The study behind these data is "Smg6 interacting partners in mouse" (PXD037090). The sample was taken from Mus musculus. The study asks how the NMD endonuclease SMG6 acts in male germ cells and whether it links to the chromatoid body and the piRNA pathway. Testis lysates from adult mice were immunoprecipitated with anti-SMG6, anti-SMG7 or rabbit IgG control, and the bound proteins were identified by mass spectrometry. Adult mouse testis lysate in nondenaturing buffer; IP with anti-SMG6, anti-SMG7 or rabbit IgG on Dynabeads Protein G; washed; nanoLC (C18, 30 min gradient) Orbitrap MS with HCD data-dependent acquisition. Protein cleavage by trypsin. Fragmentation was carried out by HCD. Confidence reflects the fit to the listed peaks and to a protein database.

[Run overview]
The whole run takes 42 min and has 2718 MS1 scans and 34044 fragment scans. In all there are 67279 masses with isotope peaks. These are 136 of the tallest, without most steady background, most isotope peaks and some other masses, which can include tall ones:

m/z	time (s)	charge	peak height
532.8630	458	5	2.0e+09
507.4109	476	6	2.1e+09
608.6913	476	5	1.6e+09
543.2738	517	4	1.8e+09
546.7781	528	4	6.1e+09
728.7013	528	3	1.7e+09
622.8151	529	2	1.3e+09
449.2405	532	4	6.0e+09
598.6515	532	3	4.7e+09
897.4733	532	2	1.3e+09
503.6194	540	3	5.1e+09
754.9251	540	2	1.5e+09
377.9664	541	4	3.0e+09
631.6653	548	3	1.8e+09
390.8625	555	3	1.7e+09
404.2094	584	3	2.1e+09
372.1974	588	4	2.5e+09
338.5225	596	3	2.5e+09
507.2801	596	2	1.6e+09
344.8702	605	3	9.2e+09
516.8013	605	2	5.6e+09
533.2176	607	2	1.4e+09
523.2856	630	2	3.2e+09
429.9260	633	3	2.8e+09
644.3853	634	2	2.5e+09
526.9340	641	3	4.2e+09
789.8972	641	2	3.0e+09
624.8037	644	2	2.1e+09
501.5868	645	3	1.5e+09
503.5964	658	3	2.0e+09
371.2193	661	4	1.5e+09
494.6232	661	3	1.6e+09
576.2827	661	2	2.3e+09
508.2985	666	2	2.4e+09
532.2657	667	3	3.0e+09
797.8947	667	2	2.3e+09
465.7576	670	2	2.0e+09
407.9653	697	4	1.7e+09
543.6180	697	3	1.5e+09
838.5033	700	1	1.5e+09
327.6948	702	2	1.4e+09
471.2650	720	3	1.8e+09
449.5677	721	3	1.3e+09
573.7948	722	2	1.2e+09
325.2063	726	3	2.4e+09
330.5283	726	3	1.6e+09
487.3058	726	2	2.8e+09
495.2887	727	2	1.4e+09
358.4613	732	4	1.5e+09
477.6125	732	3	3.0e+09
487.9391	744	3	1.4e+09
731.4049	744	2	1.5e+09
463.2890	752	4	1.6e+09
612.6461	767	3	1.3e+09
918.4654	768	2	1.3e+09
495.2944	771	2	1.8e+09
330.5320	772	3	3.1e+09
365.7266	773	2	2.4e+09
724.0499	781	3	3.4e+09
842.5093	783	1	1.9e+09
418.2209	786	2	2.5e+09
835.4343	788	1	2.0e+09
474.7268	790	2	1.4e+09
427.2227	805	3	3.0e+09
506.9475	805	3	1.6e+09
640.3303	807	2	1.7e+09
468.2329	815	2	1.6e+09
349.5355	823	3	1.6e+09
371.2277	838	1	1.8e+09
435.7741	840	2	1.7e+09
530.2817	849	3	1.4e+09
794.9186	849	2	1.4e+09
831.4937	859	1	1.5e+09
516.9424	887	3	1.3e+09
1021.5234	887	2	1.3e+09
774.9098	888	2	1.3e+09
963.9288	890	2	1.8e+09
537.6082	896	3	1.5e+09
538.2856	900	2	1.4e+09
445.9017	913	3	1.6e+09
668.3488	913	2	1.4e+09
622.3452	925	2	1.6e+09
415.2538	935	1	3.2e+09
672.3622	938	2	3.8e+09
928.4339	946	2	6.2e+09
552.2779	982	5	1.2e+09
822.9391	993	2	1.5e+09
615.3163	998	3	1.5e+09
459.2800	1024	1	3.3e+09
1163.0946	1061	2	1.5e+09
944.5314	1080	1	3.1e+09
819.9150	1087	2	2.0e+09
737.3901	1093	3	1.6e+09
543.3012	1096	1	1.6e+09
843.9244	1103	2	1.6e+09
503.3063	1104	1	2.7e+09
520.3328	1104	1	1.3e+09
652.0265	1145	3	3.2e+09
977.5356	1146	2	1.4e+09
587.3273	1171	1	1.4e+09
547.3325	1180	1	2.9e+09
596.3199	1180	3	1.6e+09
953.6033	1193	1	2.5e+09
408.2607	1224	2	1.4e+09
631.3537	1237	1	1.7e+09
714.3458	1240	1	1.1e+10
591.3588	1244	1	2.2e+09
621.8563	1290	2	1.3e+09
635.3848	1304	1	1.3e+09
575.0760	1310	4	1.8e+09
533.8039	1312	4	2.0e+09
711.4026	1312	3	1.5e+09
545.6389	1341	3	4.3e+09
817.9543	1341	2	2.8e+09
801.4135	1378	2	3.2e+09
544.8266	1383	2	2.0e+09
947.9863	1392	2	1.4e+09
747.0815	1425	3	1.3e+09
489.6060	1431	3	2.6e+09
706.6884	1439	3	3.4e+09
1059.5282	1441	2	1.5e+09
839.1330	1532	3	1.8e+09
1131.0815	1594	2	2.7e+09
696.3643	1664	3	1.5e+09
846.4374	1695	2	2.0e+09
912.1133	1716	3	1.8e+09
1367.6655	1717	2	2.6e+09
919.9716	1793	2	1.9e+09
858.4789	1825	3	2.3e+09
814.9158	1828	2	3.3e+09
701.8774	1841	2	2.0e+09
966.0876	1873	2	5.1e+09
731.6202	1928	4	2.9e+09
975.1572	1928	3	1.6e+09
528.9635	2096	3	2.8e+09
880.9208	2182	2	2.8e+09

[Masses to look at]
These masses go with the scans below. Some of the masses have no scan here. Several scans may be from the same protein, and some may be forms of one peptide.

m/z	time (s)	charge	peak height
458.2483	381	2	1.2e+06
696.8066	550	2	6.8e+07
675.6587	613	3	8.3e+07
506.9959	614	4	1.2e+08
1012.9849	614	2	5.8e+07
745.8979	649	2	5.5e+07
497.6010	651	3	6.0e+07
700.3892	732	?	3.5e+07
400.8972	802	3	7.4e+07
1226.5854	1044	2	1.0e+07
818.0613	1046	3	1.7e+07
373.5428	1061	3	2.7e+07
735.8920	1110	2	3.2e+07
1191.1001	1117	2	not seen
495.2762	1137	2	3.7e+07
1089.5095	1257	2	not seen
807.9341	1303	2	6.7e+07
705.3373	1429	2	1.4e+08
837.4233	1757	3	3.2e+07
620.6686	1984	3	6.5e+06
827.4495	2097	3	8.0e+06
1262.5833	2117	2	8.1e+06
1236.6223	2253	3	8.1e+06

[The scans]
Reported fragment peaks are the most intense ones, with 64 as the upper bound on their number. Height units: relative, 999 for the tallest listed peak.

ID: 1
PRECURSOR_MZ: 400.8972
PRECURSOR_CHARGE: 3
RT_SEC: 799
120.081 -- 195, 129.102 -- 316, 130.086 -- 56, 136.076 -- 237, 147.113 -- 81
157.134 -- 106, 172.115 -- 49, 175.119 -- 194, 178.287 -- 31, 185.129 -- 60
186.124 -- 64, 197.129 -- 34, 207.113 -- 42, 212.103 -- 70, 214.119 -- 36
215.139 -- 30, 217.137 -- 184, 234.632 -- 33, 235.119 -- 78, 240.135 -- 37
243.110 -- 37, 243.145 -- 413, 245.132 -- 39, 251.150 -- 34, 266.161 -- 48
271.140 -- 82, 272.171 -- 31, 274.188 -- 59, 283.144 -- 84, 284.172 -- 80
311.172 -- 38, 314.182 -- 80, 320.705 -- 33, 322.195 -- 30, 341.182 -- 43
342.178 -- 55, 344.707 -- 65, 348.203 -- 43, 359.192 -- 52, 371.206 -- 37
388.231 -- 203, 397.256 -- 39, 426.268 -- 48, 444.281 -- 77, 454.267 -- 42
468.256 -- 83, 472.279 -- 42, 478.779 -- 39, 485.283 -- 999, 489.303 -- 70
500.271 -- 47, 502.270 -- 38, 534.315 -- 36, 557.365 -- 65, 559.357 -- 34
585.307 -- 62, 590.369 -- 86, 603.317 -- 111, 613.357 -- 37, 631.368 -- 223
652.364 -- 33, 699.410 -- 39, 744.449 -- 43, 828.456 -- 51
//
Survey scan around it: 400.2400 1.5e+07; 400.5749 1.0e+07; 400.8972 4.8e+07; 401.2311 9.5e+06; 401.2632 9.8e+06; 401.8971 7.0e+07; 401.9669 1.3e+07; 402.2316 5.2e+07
Peak annotations: 175.119 y1, 274.188 y2, 388.231 y3, 485.283 y4, 243.145 y4(2+), 699.410 y6, 828.456 y7, 478.779 y8(2+), 245.132 b2, 502.270 b4, 603.317 b5, 371.206 y3-NH3, 468.256 y4-NH3, 234.632 y4-NH3(2+), 585.307 b5-H2O, 217.137 a2, 186.124 int NV-CO, 197.129 int TL-H2O, 212.103 int PN, 214.119 int NV, 215.139 int TL, 311.172 int PNV, 341.182 int KET-H2O, 359.192 int KET, 472.279 int IKET
Matches: {"MIKETLPNVR": 0.99}

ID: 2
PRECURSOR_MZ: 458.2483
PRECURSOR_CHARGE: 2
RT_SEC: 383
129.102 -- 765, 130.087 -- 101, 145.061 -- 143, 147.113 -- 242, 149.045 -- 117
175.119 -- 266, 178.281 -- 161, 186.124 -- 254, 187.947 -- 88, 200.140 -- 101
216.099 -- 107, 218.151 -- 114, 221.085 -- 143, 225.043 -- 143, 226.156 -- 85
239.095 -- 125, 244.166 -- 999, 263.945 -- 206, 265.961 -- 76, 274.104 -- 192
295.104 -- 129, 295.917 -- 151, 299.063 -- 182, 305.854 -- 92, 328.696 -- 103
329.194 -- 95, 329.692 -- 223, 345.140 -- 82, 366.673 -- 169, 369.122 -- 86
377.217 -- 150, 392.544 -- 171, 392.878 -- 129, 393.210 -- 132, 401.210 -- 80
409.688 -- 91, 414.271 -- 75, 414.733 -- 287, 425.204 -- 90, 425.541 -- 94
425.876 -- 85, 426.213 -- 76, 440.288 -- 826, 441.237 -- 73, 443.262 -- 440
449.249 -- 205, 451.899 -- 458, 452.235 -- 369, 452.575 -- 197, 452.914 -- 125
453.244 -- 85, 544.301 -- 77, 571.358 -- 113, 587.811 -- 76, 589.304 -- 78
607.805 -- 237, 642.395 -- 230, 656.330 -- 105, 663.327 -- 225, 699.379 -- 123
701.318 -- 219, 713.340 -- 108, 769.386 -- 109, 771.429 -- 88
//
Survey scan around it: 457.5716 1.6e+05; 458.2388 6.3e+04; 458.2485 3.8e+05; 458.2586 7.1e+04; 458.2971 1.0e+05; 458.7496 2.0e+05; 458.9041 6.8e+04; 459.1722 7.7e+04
Peak annotations: 147.113 y1, 571.358 y6, 642.395 y7, 145.061 b2, 274.104 b3, 345.140 b4, 769.386 b9, 129.102 y1-H2O, 130.087 y1-NH3, 377.217 y8-H2O(2+), 449.249 prec-H2O(2+)
Matches: {"GSEAAGAPKK": 0.50}

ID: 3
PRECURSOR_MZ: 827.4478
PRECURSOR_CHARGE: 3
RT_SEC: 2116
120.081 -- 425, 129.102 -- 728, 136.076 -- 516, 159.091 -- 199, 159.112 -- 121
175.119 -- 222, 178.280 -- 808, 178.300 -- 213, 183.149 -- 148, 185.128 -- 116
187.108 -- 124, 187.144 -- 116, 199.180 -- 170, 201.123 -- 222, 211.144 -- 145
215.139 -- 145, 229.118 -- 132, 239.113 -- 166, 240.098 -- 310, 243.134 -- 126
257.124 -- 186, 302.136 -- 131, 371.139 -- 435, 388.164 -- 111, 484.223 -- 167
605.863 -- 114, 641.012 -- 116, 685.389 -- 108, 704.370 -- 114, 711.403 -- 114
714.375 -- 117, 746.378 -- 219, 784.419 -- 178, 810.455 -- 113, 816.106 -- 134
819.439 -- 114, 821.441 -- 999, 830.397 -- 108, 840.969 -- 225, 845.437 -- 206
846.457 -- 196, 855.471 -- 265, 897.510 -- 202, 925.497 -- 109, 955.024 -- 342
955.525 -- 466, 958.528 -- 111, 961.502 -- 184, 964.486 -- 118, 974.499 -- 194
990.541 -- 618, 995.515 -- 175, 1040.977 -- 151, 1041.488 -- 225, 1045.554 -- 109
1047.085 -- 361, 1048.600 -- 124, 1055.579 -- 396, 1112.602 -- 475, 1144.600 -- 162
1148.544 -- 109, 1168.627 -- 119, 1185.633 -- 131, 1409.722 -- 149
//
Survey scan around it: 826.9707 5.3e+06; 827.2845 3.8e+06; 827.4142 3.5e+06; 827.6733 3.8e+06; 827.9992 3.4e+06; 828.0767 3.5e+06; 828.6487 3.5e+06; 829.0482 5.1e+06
Peak annotations: 175.119 y1, 746.378 y6, 845.437 y7, 958.528 y8, 1055.579 y9, 784.419 y13(2+), 840.969 y14(2+), 897.510 y15(2+), 955.024 y16(2+), 990.541 y17(2+), 1047.085 y18(2+), 1112.602 y19(2+), 257.124 b2, 388.164 b3, 239.113 b2-H2O, 240.098 b2-NH3, 371.139 b3-NH3, 484.223 b4-NH3, 704.370 b12-H2O(2+), 1144.600 b20-H2O(2+), 821.441 prec-H2O(3+), 159.112 int VS-CO, 183.149 int PL-CO, 185.128 int LA, 187.108 int VS, 201.123 int DI-CO, 211.144 int PL, 215.139 int LE-CO, 229.118 int DI, 243.134 int LE, 955.525 y16(2+)+i
Matches: {"QQMLADILNRLEPLVSQENLR": 0.99}

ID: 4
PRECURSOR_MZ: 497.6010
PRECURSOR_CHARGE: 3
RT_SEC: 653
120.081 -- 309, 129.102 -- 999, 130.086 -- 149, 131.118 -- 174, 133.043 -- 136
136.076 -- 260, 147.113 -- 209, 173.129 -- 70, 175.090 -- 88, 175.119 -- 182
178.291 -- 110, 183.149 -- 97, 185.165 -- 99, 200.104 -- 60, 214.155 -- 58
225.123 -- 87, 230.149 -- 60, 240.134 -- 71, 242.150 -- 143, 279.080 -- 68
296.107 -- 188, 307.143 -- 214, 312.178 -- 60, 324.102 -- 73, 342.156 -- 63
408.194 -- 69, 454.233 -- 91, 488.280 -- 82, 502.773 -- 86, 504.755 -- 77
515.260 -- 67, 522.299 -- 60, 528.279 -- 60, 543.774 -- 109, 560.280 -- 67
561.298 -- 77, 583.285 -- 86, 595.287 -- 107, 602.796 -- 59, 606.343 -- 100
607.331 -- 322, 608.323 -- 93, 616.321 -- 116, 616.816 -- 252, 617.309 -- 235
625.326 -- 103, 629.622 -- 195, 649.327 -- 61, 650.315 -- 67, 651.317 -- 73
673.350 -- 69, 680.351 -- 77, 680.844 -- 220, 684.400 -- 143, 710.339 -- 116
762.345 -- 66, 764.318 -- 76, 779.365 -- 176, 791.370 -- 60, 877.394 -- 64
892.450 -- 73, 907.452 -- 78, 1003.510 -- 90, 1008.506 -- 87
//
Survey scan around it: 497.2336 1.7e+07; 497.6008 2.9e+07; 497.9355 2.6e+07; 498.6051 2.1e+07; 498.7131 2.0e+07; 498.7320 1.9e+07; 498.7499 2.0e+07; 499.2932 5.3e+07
Peak annotations: 147.113 y1, 307.143 y2, 650.315 y5, 779.365 y6, 907.452 y7, 454.233 y7(2+), 1008.506 y8, 504.755 y8(2+), 561.298 y9(2+), 625.326 y10(2+), 242.150 b2, 129.102 y1-H2O, 130.086 y1-NH3, 762.345 y6-NH3, 616.321 y10-H2O(2+), 616.816 y10-NH3(2+), 680.351 y11-H2O(2+), 680.844 y11-NH3(2+), 225.123 b2-NH3, 214.155 a2, 133.043 imm. C(cam)
Matches: {"LQQLTKEETIC[Carbamidomethyl]K": 0.99}

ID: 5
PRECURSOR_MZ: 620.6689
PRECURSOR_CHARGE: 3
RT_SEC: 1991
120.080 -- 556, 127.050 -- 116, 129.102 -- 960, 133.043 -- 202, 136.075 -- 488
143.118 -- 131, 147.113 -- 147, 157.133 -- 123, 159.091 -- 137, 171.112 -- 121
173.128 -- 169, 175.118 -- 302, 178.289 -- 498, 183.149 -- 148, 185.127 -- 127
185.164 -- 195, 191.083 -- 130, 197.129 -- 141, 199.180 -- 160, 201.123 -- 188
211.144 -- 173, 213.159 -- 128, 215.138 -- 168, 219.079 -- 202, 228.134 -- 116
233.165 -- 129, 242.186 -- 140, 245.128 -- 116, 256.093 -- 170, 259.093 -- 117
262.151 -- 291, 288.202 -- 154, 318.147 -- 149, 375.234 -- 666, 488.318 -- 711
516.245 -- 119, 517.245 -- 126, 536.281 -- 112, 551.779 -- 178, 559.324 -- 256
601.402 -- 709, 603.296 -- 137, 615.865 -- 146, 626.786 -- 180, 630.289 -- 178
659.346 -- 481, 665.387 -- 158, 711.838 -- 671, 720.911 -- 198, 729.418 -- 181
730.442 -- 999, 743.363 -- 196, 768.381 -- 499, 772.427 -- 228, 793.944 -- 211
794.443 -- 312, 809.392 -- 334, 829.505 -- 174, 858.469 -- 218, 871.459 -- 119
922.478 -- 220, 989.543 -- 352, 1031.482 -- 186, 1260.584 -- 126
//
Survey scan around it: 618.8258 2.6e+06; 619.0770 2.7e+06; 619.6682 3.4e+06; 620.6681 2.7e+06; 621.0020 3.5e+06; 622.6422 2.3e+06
Peak annotations: 175.118 y1, 262.151 y2, 375.234 y3, 488.318 y4, 601.402 y5, 730.442 y6, 829.505 y7, 989.543 y8, 559.324 y9(2+), 615.865 y10(2+), 729.418 y12(2+), 793.944 y13(2+), 858.469 y14(2+), 743.363 b7, 871.459 b8, 1031.482 b9, 516.245 b9(2+), 630.289 b11(2+), 245.128 y2-NH3, 720.911 y12-NH3(2+), 127.050 b2-H2O, 256.093 b3-H2O, 173.128 int LS-CO, 185.164 int VL-CO, 201.123 int LS, 213.159 int VL, 228.134 int QV, 242.186 int LK, 259.093 int EE, 517.245 int KC[Carbamidomethyl]VE, 133.043 imm. C(cam), 794.443 y13(2+)+i
Matches: {"GSEEQVLKC[Carbamidomethyl]VELLLSR": 0.99}

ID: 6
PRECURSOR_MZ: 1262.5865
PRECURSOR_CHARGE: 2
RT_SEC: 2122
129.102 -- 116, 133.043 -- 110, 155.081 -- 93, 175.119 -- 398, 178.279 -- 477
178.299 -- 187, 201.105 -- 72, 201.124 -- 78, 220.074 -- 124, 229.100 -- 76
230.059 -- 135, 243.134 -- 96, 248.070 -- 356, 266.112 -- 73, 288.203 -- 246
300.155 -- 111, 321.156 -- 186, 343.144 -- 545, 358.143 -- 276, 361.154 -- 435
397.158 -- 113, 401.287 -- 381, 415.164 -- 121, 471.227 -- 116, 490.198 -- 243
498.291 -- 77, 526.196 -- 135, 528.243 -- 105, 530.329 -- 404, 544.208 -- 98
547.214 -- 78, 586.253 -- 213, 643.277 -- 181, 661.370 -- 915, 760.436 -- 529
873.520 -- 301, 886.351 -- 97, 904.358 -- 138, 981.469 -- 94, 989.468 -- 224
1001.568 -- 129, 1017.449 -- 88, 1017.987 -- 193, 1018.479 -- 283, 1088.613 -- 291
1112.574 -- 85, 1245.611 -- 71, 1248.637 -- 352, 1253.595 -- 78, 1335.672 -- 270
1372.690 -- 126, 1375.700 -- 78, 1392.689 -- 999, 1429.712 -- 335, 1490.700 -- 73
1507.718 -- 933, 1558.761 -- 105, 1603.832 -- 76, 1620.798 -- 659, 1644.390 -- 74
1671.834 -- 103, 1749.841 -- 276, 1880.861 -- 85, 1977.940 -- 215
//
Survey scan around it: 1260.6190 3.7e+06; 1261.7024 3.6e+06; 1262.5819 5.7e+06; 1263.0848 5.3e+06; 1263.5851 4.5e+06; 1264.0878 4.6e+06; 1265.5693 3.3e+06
Peak annotations: -
Matches: unidentified

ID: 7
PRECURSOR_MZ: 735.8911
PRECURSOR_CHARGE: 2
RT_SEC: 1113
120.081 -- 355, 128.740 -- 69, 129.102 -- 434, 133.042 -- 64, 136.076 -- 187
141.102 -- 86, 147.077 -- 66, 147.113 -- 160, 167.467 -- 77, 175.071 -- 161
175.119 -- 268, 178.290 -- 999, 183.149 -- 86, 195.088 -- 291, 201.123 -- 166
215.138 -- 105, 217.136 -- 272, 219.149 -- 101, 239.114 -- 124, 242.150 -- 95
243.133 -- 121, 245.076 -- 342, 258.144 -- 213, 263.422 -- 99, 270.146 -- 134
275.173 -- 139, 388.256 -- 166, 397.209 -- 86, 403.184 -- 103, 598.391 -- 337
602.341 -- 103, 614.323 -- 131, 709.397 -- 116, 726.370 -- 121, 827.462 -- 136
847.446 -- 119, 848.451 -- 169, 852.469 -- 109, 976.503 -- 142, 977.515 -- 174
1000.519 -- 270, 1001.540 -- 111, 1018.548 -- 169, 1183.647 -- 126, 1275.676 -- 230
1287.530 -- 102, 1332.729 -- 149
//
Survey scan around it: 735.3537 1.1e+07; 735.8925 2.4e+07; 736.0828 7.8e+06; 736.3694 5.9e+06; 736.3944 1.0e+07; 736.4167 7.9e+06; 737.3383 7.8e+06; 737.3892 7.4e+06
Peak annotations: 147.113 y1, 275.173 y2, 388.256 y3, 598.391 y5, 827.462 y7, 1183.647 y10, 175.071 b2, 403.184 b4, 129.102 y1-H2O, 258.144 y2-NH3, 270.146 b3-H2O, 147.077 a2
Matches: {"SSIDLQNDPIIQK": 0.99}

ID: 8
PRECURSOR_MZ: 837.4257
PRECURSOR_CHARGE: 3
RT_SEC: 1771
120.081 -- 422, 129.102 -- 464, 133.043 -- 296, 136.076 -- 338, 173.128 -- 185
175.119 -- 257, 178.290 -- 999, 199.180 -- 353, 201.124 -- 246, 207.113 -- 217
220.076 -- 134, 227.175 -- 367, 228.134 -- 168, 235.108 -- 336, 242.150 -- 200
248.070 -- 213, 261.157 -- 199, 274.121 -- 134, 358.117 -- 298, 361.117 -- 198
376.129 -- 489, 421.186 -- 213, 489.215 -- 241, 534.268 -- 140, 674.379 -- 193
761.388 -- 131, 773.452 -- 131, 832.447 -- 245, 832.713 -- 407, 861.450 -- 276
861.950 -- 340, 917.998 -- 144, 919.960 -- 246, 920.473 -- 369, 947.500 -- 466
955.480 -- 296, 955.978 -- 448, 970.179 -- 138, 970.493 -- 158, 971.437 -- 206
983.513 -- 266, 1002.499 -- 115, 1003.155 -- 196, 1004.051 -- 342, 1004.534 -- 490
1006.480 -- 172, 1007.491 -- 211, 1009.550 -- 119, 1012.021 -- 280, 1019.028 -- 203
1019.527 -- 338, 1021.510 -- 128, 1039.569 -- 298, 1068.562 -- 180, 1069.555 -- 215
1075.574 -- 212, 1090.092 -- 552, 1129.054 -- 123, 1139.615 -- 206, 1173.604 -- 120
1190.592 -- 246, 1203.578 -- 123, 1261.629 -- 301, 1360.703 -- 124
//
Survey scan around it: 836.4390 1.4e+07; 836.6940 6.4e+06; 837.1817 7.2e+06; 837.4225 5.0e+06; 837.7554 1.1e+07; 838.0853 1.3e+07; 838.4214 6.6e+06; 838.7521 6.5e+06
Peak annotations: 175.119 y1, 674.379 y6, 773.452 y7, 861.450 y15(2+), 917.998 y16(2+), 983.513 y17(2+), 1019.028 y18(2+), 1075.574 y19(2+), 361.117 b3, 120.081 imm. F, 133.043 imm. C(cam), 136.076 imm. Y, 861.950 y15(2+)+i, 1019.527 y18(2+)+i
Matches: {"AEC[Carbamidomethyl]LAMLGRYPEAQFVASDILR": 0.90}
Apparently also in the isolation window: C[Carbamidomethyl]SQLLATETFVAWDKNILC[Carbamidomethyl]NK, charge 3, m/z 837.76; its peaks: 248.070 b2, 261.157 y2, 376.129 b3, 421.186 y3, 489.215 b4, 534.268 y4, 1190.592 y9, 1261.629 y10, 1360.703 y11

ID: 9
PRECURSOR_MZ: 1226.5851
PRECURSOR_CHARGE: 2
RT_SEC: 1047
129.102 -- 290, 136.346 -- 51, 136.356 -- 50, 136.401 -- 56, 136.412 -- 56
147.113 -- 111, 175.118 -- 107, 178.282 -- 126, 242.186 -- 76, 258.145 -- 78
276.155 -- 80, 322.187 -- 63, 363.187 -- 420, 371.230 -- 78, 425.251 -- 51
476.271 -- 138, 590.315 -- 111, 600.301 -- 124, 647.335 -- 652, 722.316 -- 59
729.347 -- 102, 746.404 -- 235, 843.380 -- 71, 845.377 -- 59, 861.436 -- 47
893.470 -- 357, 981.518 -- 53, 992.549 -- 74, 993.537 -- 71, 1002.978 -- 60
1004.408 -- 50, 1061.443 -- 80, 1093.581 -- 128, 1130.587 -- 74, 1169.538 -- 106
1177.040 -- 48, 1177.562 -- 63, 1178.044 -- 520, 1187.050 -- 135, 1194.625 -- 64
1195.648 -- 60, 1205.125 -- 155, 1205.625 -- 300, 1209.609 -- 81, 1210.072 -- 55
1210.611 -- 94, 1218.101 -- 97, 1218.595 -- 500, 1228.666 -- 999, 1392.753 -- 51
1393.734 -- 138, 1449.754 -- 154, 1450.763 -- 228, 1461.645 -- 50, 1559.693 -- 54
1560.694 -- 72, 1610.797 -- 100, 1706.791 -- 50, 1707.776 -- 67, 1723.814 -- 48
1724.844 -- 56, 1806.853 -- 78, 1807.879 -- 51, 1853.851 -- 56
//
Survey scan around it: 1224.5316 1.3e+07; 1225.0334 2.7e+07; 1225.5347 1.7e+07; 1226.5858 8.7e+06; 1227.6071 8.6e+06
Peak annotations: 147.113 y1, 276.155 y2, 363.187 y3, 476.271 y4, 590.315 y5, 647.335 y6, 746.404 y7, 893.470 y8, 992.549 y9, 1093.581 y10, 1194.625 y11, 1392.753 y13, 1449.754 y14, 1723.814 y16, 242.186 b2, 371.230 b3, 600.301 b5, 729.347 b6, 843.380 b7, 1559.693 b14, 1706.791 b15, 129.102 y1-H2O, 258.145 y2-H2O, 722.316 b13-NH3(2+), 845.377 b15-NH3(2+), 1450.763 y14+i, 1560.694 b14+i
Matches: {"LKENDENC[Carbamidomethyl]GPTTTVFVGNISEK": 0.99}

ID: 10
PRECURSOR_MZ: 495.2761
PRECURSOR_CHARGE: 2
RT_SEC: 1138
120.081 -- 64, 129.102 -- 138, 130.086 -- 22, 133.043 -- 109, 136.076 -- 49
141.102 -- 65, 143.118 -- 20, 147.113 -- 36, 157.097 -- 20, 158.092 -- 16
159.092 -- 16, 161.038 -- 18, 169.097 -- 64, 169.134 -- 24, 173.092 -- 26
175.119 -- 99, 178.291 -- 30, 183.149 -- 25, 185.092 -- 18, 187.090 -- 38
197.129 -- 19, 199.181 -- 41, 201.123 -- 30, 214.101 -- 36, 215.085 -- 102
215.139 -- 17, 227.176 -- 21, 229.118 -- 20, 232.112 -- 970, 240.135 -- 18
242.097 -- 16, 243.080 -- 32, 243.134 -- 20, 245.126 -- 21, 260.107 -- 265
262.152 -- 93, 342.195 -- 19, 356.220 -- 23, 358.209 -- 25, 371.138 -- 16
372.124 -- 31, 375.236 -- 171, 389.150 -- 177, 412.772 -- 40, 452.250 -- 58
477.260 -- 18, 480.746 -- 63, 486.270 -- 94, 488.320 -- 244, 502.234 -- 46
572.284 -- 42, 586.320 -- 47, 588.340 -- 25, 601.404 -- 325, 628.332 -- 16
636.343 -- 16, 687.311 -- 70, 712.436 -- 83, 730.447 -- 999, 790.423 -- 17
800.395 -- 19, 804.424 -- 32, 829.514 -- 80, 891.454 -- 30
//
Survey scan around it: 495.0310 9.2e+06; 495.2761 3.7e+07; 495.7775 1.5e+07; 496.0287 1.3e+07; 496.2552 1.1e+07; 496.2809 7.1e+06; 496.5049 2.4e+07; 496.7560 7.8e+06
Relative to scan 5, the neutral mass is about 870.45 Da lighter. Shared peaks include scan 5's y1, y2, y3, y4, y5, y6 and y7.
Peak annotations: 175.119 y1, 262.152 y2, 375.236 y3, 488.320 y4, 601.404 y5, 730.447 y6, 829.514 y7, 260.107 b2, 389.150 b3, 502.234 b4, 158.092 y1-NH3, 245.126 y2-NH3, 358.209 y3-NH3, 712.436 y6-H2O, 242.097 b2-H2O, 371.138 b3-H2O, 133.043 a1, 232.112 a2, 486.270 prec-H2O(2+), 199.181 int LL-CO, 201.123 int LS, 215.139 int EL-CO, 227.176 int LL, 229.118 int VE, 243.134 int EL, 356.220 int ELL
Matches: {"C[Carbamidomethyl]VELLLSR": 0.99}

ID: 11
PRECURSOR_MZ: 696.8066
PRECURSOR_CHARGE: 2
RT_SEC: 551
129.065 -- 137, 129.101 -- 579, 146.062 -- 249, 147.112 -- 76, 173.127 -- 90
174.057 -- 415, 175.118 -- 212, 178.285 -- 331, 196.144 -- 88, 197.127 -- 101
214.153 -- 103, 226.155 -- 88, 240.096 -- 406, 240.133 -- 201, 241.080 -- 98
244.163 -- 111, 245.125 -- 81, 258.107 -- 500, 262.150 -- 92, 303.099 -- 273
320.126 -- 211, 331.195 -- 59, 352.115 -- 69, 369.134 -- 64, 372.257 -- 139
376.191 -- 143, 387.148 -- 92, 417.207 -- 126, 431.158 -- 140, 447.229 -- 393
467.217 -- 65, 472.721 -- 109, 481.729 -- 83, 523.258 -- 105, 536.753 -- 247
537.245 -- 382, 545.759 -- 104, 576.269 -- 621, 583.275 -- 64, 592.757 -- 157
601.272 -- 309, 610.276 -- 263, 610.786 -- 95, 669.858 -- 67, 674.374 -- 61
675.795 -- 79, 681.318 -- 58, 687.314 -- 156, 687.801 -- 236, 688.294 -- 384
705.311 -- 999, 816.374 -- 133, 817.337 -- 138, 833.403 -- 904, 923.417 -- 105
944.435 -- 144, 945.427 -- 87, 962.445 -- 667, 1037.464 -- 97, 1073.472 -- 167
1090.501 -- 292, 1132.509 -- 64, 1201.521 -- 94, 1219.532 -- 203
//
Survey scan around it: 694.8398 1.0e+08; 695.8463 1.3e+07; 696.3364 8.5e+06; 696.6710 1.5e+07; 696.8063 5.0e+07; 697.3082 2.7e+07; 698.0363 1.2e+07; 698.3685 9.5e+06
Peak annotations: 175.118 y1, 262.150 y2, 376.191 y3, 447.229 y4, 576.269 y5, 705.311 y6, 833.403 y7, 417.207 y7(2+), 962.445 y8, 481.729 y8(2+), 1090.501 y9, 545.759 y9(2+), 610.276 y10(2+), 174.057 b1, 303.099 b2, 431.158 b3, 688.294 b5, 817.337 b6, 245.125 y2-NH3, 816.374 y7-NH3, 944.435 y8-H2O, 945.427 y8-NH3, 472.721 y8-H2O(2+), 1073.472 y9-NH3, 536.753 y9-H2O(2+), 537.245 y9-NH3(2+), 601.272 y10-H2O(2+), 146.062 a1, 687.801 prec-H2O(2+), 240.096 int EQ-H2O, 258.107 int EQ, 387.148 int EQE
Matches: {"[Acetyl]-MEQEKEEANSR": 0.99}

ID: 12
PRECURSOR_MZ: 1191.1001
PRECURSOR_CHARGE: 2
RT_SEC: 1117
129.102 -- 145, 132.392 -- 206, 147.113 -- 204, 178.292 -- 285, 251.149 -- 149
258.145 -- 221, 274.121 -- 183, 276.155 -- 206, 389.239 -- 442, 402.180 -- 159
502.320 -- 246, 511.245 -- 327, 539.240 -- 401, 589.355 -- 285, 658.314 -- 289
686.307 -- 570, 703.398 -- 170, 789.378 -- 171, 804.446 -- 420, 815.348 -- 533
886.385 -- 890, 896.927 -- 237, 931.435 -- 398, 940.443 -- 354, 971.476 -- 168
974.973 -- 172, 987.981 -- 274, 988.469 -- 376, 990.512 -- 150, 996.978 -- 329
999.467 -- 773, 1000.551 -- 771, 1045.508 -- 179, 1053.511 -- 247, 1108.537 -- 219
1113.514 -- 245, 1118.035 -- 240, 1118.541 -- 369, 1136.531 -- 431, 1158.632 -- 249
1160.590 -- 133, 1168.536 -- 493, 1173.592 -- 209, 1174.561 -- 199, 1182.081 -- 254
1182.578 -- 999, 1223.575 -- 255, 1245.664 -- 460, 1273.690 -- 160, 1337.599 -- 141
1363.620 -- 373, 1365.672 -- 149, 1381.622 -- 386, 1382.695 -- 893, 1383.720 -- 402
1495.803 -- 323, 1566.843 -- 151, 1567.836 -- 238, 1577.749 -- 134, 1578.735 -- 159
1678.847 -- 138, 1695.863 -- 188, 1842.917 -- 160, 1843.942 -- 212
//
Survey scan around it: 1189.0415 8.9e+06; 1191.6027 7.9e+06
Peak annotations: 147.113 y1, 276.155 y2, 389.239 y3, 502.320 y4, 589.355 y5, 703.398 y6, 804.446 y7, 1158.632 y11, 1245.664 y12, 1495.803 y14, 1566.843 y15, 990.512 y18(2+), 274.121 b2, 402.180 b3, 539.240 b4, 686.307 b5, 815.348 b6, 886.385 b7, 999.467 b8, 1136.531 b9, 1381.622 b12, 1577.749 b14, 789.378 b14(2+), 896.927 b16(2+), 940.443 b17(2+), 996.978 b18(2+), 1053.511 b19(2+), 1118.035 b20(2+), 129.102 y1-H2O, 258.145 y2-H2O, 1678.847 y16-NH3, 1363.620 b12-H2O, 931.435 b17-H2O(2+), 987.981 b18-H2O(2+), 988.469 b18-NH3(2+), 511.245 a4, 658.314 a5, 971.476 a8, 1108.537 a9, 1182.081 prec-H2O(2+), 1182.578 prec-NH3(2+), 251.149 int LH, 1118.541 b20(2+)+i, 1567.836 y15+i
Matches: {"LC[Carbamidomethyl]QHFEALHSGTPVTNSLLEK": 0.99}

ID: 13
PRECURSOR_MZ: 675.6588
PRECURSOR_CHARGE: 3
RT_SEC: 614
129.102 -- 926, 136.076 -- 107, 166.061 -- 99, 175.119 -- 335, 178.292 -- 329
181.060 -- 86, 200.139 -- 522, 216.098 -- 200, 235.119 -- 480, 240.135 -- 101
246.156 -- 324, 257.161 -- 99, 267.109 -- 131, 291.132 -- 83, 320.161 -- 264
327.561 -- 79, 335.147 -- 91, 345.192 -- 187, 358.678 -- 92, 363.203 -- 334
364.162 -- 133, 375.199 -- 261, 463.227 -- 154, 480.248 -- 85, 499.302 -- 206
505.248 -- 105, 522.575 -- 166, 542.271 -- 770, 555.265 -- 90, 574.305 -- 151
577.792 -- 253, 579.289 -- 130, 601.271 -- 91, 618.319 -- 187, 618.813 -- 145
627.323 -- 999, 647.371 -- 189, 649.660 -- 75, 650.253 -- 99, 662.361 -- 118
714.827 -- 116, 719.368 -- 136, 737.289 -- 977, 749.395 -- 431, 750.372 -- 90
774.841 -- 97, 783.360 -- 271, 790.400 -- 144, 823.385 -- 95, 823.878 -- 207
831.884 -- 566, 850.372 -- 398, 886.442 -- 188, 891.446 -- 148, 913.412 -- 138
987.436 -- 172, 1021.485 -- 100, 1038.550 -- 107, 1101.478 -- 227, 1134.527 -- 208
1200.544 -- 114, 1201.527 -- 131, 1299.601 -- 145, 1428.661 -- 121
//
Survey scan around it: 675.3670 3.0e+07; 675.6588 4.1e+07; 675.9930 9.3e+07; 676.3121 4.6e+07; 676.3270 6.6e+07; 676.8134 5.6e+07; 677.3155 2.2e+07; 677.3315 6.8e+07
Peak annotations: 175.119 y1, 246.156 y2, 375.199 y3, 650.253 y5, 737.289 y6, 850.372 y7, 987.436 y8, 1101.478 y9, 1200.544 y10, 1299.601 y11, 1428.661 y12, 714.827 y12(2+), 783.360 y13(2+), 831.884 y14(2+), 913.412 y15(2+), 200.139 b2, 363.203 b3, 1038.550 b9, 774.841 y13-NH3(2+), 345.192 b3-H2O, 579.289 b10-H2O(2+), 235.119 int PH, 267.109 int HE, 364.162 int PHE, 463.227 int PHEV, 136.076 imm. Y
Matches: {"AKYPHEVVNHLSC[Carbamidomethyl]DEAR": 0.99}

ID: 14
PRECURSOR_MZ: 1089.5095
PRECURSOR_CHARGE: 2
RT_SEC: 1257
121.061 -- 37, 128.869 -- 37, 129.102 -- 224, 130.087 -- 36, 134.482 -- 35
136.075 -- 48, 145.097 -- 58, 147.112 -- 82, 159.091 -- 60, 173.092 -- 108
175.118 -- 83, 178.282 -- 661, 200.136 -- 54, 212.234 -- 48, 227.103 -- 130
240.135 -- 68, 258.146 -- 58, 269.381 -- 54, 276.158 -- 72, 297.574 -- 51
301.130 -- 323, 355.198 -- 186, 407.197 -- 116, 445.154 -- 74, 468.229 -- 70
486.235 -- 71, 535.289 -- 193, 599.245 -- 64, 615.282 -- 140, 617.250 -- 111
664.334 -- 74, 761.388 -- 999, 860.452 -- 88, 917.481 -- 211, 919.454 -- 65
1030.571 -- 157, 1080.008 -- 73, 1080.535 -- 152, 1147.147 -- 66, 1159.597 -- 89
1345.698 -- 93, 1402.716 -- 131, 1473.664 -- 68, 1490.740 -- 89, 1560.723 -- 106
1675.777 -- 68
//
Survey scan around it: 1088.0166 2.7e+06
Peak annotations: 147.112 y1, 276.158 y2, 407.197 y3, 535.289 y4, 664.334 y5, 761.388 y6, 860.452 y7, 917.481 y8, 1030.571 y9, 1159.597 y10, 1345.698 y11, 1402.716 y12, 1675.777 y15, 173.092 b2, 617.250 b6, 129.102 y1-H2O, 130.087 y1-NH3, 258.146 y2-H2O, 145.097 a2, 1080.008 prec-H2O(2+), 227.103 int PE, 355.198 int PEK, 445.154 int VDDD, 486.235 int GWEL, 615.282 int PEKME, 159.091 imm. W
Matches: {"ATVDDDASGWELGVPEKMEK as its M+1 isotope": 0.99}

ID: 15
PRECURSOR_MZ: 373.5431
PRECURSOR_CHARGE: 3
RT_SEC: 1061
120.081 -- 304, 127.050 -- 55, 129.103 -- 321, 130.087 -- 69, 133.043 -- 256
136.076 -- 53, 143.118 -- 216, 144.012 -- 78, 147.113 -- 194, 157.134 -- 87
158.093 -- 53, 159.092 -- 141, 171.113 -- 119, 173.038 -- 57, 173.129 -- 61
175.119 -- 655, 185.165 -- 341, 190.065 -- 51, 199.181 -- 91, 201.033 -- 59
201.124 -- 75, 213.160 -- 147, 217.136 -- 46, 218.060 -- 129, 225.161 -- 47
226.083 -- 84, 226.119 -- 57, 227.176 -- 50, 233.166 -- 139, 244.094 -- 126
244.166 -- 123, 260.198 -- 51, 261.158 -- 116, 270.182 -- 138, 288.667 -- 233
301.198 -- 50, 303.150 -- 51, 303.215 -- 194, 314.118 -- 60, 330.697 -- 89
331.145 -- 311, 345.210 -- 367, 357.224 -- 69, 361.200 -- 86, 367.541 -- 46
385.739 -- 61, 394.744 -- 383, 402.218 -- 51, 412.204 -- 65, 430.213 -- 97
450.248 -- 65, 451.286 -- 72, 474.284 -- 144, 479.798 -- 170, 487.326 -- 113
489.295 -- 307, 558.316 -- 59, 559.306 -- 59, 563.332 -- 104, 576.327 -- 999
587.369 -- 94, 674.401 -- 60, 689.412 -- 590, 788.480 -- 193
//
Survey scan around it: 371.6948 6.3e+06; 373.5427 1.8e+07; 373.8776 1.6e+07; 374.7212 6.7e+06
Peak annotations: 175.119 y1, 303.215 y2, 489.295 y3, 576.327 y4, 288.667 y4(2+), 689.412 y5, 345.210 y5(2+), 788.480 y6, 394.744 y6(2+), 451.286 y7(2+), 479.798 y8(2+), 218.060 b2, 331.145 b3, 430.213 b4, 158.093 y1-NH3, 558.316 y4-H2O, 559.306 y4-NH3, 385.739 y6-H2O(2+), 412.204 b4-H2O, 133.043 a1, 190.065 a2, 303.150 a3, 402.218 a4, 367.541 prec-H2O(3+), 143.118 int GL-CO, 171.113 int GL, 173.129 int LS-CO, 185.165 int LV-CO, 201.124 int LS, 213.160 int LV, 270.182 int GLV, 159.092 imm. W
Matches: {"C[Carbamidomethyl]GLVLSWKR": 0.99}

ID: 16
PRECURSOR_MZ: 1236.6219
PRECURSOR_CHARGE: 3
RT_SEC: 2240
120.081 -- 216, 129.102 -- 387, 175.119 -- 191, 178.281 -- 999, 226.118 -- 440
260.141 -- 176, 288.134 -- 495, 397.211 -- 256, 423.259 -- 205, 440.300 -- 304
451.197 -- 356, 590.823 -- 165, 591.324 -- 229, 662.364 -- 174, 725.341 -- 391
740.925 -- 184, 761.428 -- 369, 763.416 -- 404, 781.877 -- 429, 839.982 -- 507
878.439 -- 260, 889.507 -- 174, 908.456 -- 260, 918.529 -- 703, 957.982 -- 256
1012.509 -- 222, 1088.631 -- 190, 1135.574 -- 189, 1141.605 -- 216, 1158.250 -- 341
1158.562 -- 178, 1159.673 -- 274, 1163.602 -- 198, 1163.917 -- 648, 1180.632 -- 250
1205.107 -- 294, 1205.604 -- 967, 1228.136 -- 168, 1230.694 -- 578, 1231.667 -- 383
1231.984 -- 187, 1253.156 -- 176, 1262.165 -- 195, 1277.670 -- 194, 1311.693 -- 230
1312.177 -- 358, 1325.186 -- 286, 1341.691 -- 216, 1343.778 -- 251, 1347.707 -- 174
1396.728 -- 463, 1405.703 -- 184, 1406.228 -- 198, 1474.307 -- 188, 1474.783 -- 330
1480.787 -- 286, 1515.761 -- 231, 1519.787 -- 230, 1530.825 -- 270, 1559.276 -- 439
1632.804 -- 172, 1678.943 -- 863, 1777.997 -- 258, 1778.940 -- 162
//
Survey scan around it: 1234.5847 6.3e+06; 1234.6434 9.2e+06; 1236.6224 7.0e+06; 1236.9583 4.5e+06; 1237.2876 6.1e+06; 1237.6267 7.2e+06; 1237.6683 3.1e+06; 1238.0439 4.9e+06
Peak annotations: 1180.632 y10, 590.823 y10(2+), 761.428 y13(2+), 1277.670 y22(2+), 1341.691 y23(2+), 1405.703 y24(2+), 1515.761 y26(2+), 1559.276 y27(2+), 1632.804 y28(2+), 1163.917 y30(3+), 129.102 y1-H2O, 1163.602 y10-NH3, 1205.107 y21-NH3(2+), 1396.728 y24-H2O(2+), 120.081 imm. F, 591.324 y10(2+)+i
Matches: {"FAPQFSGYQQQDSQ[Deamidated]ELLAFILDGLHEDLNRVK": 0.40, "FAPQFSGYQQQ[Deamidated]DSQELLAFILDGLHEDLNRVK": 0.30, "FAPQFSGYQQ[Deamidated]QDSQELLAFILDGLHEDLNRVK": 0.10}

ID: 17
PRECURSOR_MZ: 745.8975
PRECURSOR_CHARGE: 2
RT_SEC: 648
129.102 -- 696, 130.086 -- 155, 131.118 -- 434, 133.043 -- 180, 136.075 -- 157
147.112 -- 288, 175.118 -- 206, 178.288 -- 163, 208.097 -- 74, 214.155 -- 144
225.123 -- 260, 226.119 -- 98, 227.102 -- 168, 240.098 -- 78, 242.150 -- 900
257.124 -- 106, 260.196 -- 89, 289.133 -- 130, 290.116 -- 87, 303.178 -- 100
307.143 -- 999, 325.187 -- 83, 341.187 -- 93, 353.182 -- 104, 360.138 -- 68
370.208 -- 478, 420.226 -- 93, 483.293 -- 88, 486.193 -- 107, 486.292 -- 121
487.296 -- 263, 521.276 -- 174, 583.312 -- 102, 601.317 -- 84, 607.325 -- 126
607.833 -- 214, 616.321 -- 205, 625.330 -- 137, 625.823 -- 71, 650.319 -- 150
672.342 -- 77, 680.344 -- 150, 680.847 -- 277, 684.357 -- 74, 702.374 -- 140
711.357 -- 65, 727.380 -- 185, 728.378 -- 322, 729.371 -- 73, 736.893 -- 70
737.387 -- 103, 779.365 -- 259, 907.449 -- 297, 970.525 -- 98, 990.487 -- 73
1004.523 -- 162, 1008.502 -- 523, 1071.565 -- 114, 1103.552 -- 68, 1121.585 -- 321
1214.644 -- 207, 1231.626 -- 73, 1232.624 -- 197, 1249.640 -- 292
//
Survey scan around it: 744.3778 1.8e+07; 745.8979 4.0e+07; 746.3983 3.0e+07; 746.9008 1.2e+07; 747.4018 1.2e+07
The same neutral mass as scan 4, in a different charge state and at about the same time. The peaks in common include scan 4's b2, y1, y2, y5, y6, y7, y8 and y10(2+).
Peak annotations: 147.112 y1, 307.143 y2, 420.226 y3, 521.276 y4, 650.319 y5, 779.365 y6, 907.449 y7, 1008.502 y8, 1121.585 y9, 1249.640 y10, 625.330 y10(2+), 242.150 b2, 370.208 b3, 483.293 b4, 970.525 b8, 1071.565 b9, 129.102 y1-H2O, 130.086 y1-NH3, 289.133 y2-H2O, 290.116 y2-NH3, 990.487 y8-H2O, 1231.626 y10-H2O, 1232.624 y10-NH3, 616.321 y10-H2O(2+), 680.344 y11-H2O(2+), 680.847 y11-NH3(2+), 225.123 b2-NH3, 353.182 b3-NH3, 214.155 a2, 736.893 prec-H2O(2+), 737.387 prec-NH3(2+), 257.124 int QQ, 360.138 int EET, 133.043 imm. C(cam)
Matches: {"LQQLTKEETIC[Carbamidomethyl]K": 0.99}

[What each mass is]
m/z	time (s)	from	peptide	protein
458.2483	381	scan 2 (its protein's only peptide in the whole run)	GSEAAGAPKK (only a guess)	Surf6, if the peptide is right (rests on one peptide)
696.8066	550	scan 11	[Acetyl]-MEQEKEEANSR	Rexo5
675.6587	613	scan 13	AKYPHEVVNHLSC[Carbamidomethyl]DEAR	Spaca9
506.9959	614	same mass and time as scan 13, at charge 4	AKYPHEVVNHLSC[Carbamidomethyl]DEAR	Spaca9
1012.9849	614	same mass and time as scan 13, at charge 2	AKYPHEVVNHLSC[Carbamidomethyl]DEAR	Spaca9
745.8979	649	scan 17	LQQLTKEETIC[Carbamidomethyl]K	Asz1
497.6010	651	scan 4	LQQLTKEETIC[Carbamidomethyl]K	Asz1
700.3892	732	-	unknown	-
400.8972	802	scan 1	MIKETLPNVR	Dr1
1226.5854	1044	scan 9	LKENDENC[Carbamidomethyl]GPTTTVFVGNISEK	Rbm25
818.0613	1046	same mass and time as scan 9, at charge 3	LKENDENC[Carbamidomethyl]GPTTTVFVGNISEK	Rbm25
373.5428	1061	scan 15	C[Carbamidomethyl]GLVLSWKR	Rbm25
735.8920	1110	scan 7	SSIDLQNDPIIQK	Rexo5
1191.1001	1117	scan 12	LC[Carbamidomethyl]QHFEALHSGTPVTNSLLEK	Spaca9
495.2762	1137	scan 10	C[Carbamidomethyl]VELLLSR	Asz1
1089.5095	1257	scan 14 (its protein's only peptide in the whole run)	ATVDDDASGWELGVPEKMEK as its M+1 isotope	Naa35 (rests on one peptide)
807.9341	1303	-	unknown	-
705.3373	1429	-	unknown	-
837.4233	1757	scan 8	AEC[Carbamidomethyl]LAMLGRYPEAQFVASDILR	Dnajc7
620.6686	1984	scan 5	GSEEQVLKC[Carbamidomethyl]VELLLSR	Asz1
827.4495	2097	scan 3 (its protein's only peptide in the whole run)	QQMLADILNRLEPLVSQENLR	Iqca1l (rests on one peptide)
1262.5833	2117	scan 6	unknown	-
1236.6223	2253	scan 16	FAPQFSGYQQQDSQ[Deamidated]ELLAFILDGLHEDLNRVK (only a guess)	Usp4, if the peptide is right

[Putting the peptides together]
- Scans 4, 5, 10 and 17: 3 peptides of Ankyrin repeat, SAM and basic leucine zipper domain-containing protein 1 (Asz1, Q8VD46). These scans cover residues 123-138 and 245-256 of its 475 residues.
- Scans 7 and 11: 2 peptides of RNA exonuclease 5 (Rexo5, D3YW29). These scans cover residues 1-11 and 163-175 of its 759 residues.
- Scans 9 and 15: 2 peptides of RNA-binding protein 25 (Rbm25, B2RY56). These scans cover residues 76-97 and 110-118 of its 838 residues.
- Scans 12 and 13: 2 peptides of Sperm acrosome-associated protein 9 (Spaca9, Q7TPM5). These scans cover residues 79-99 and 115-131 of its 168 residues.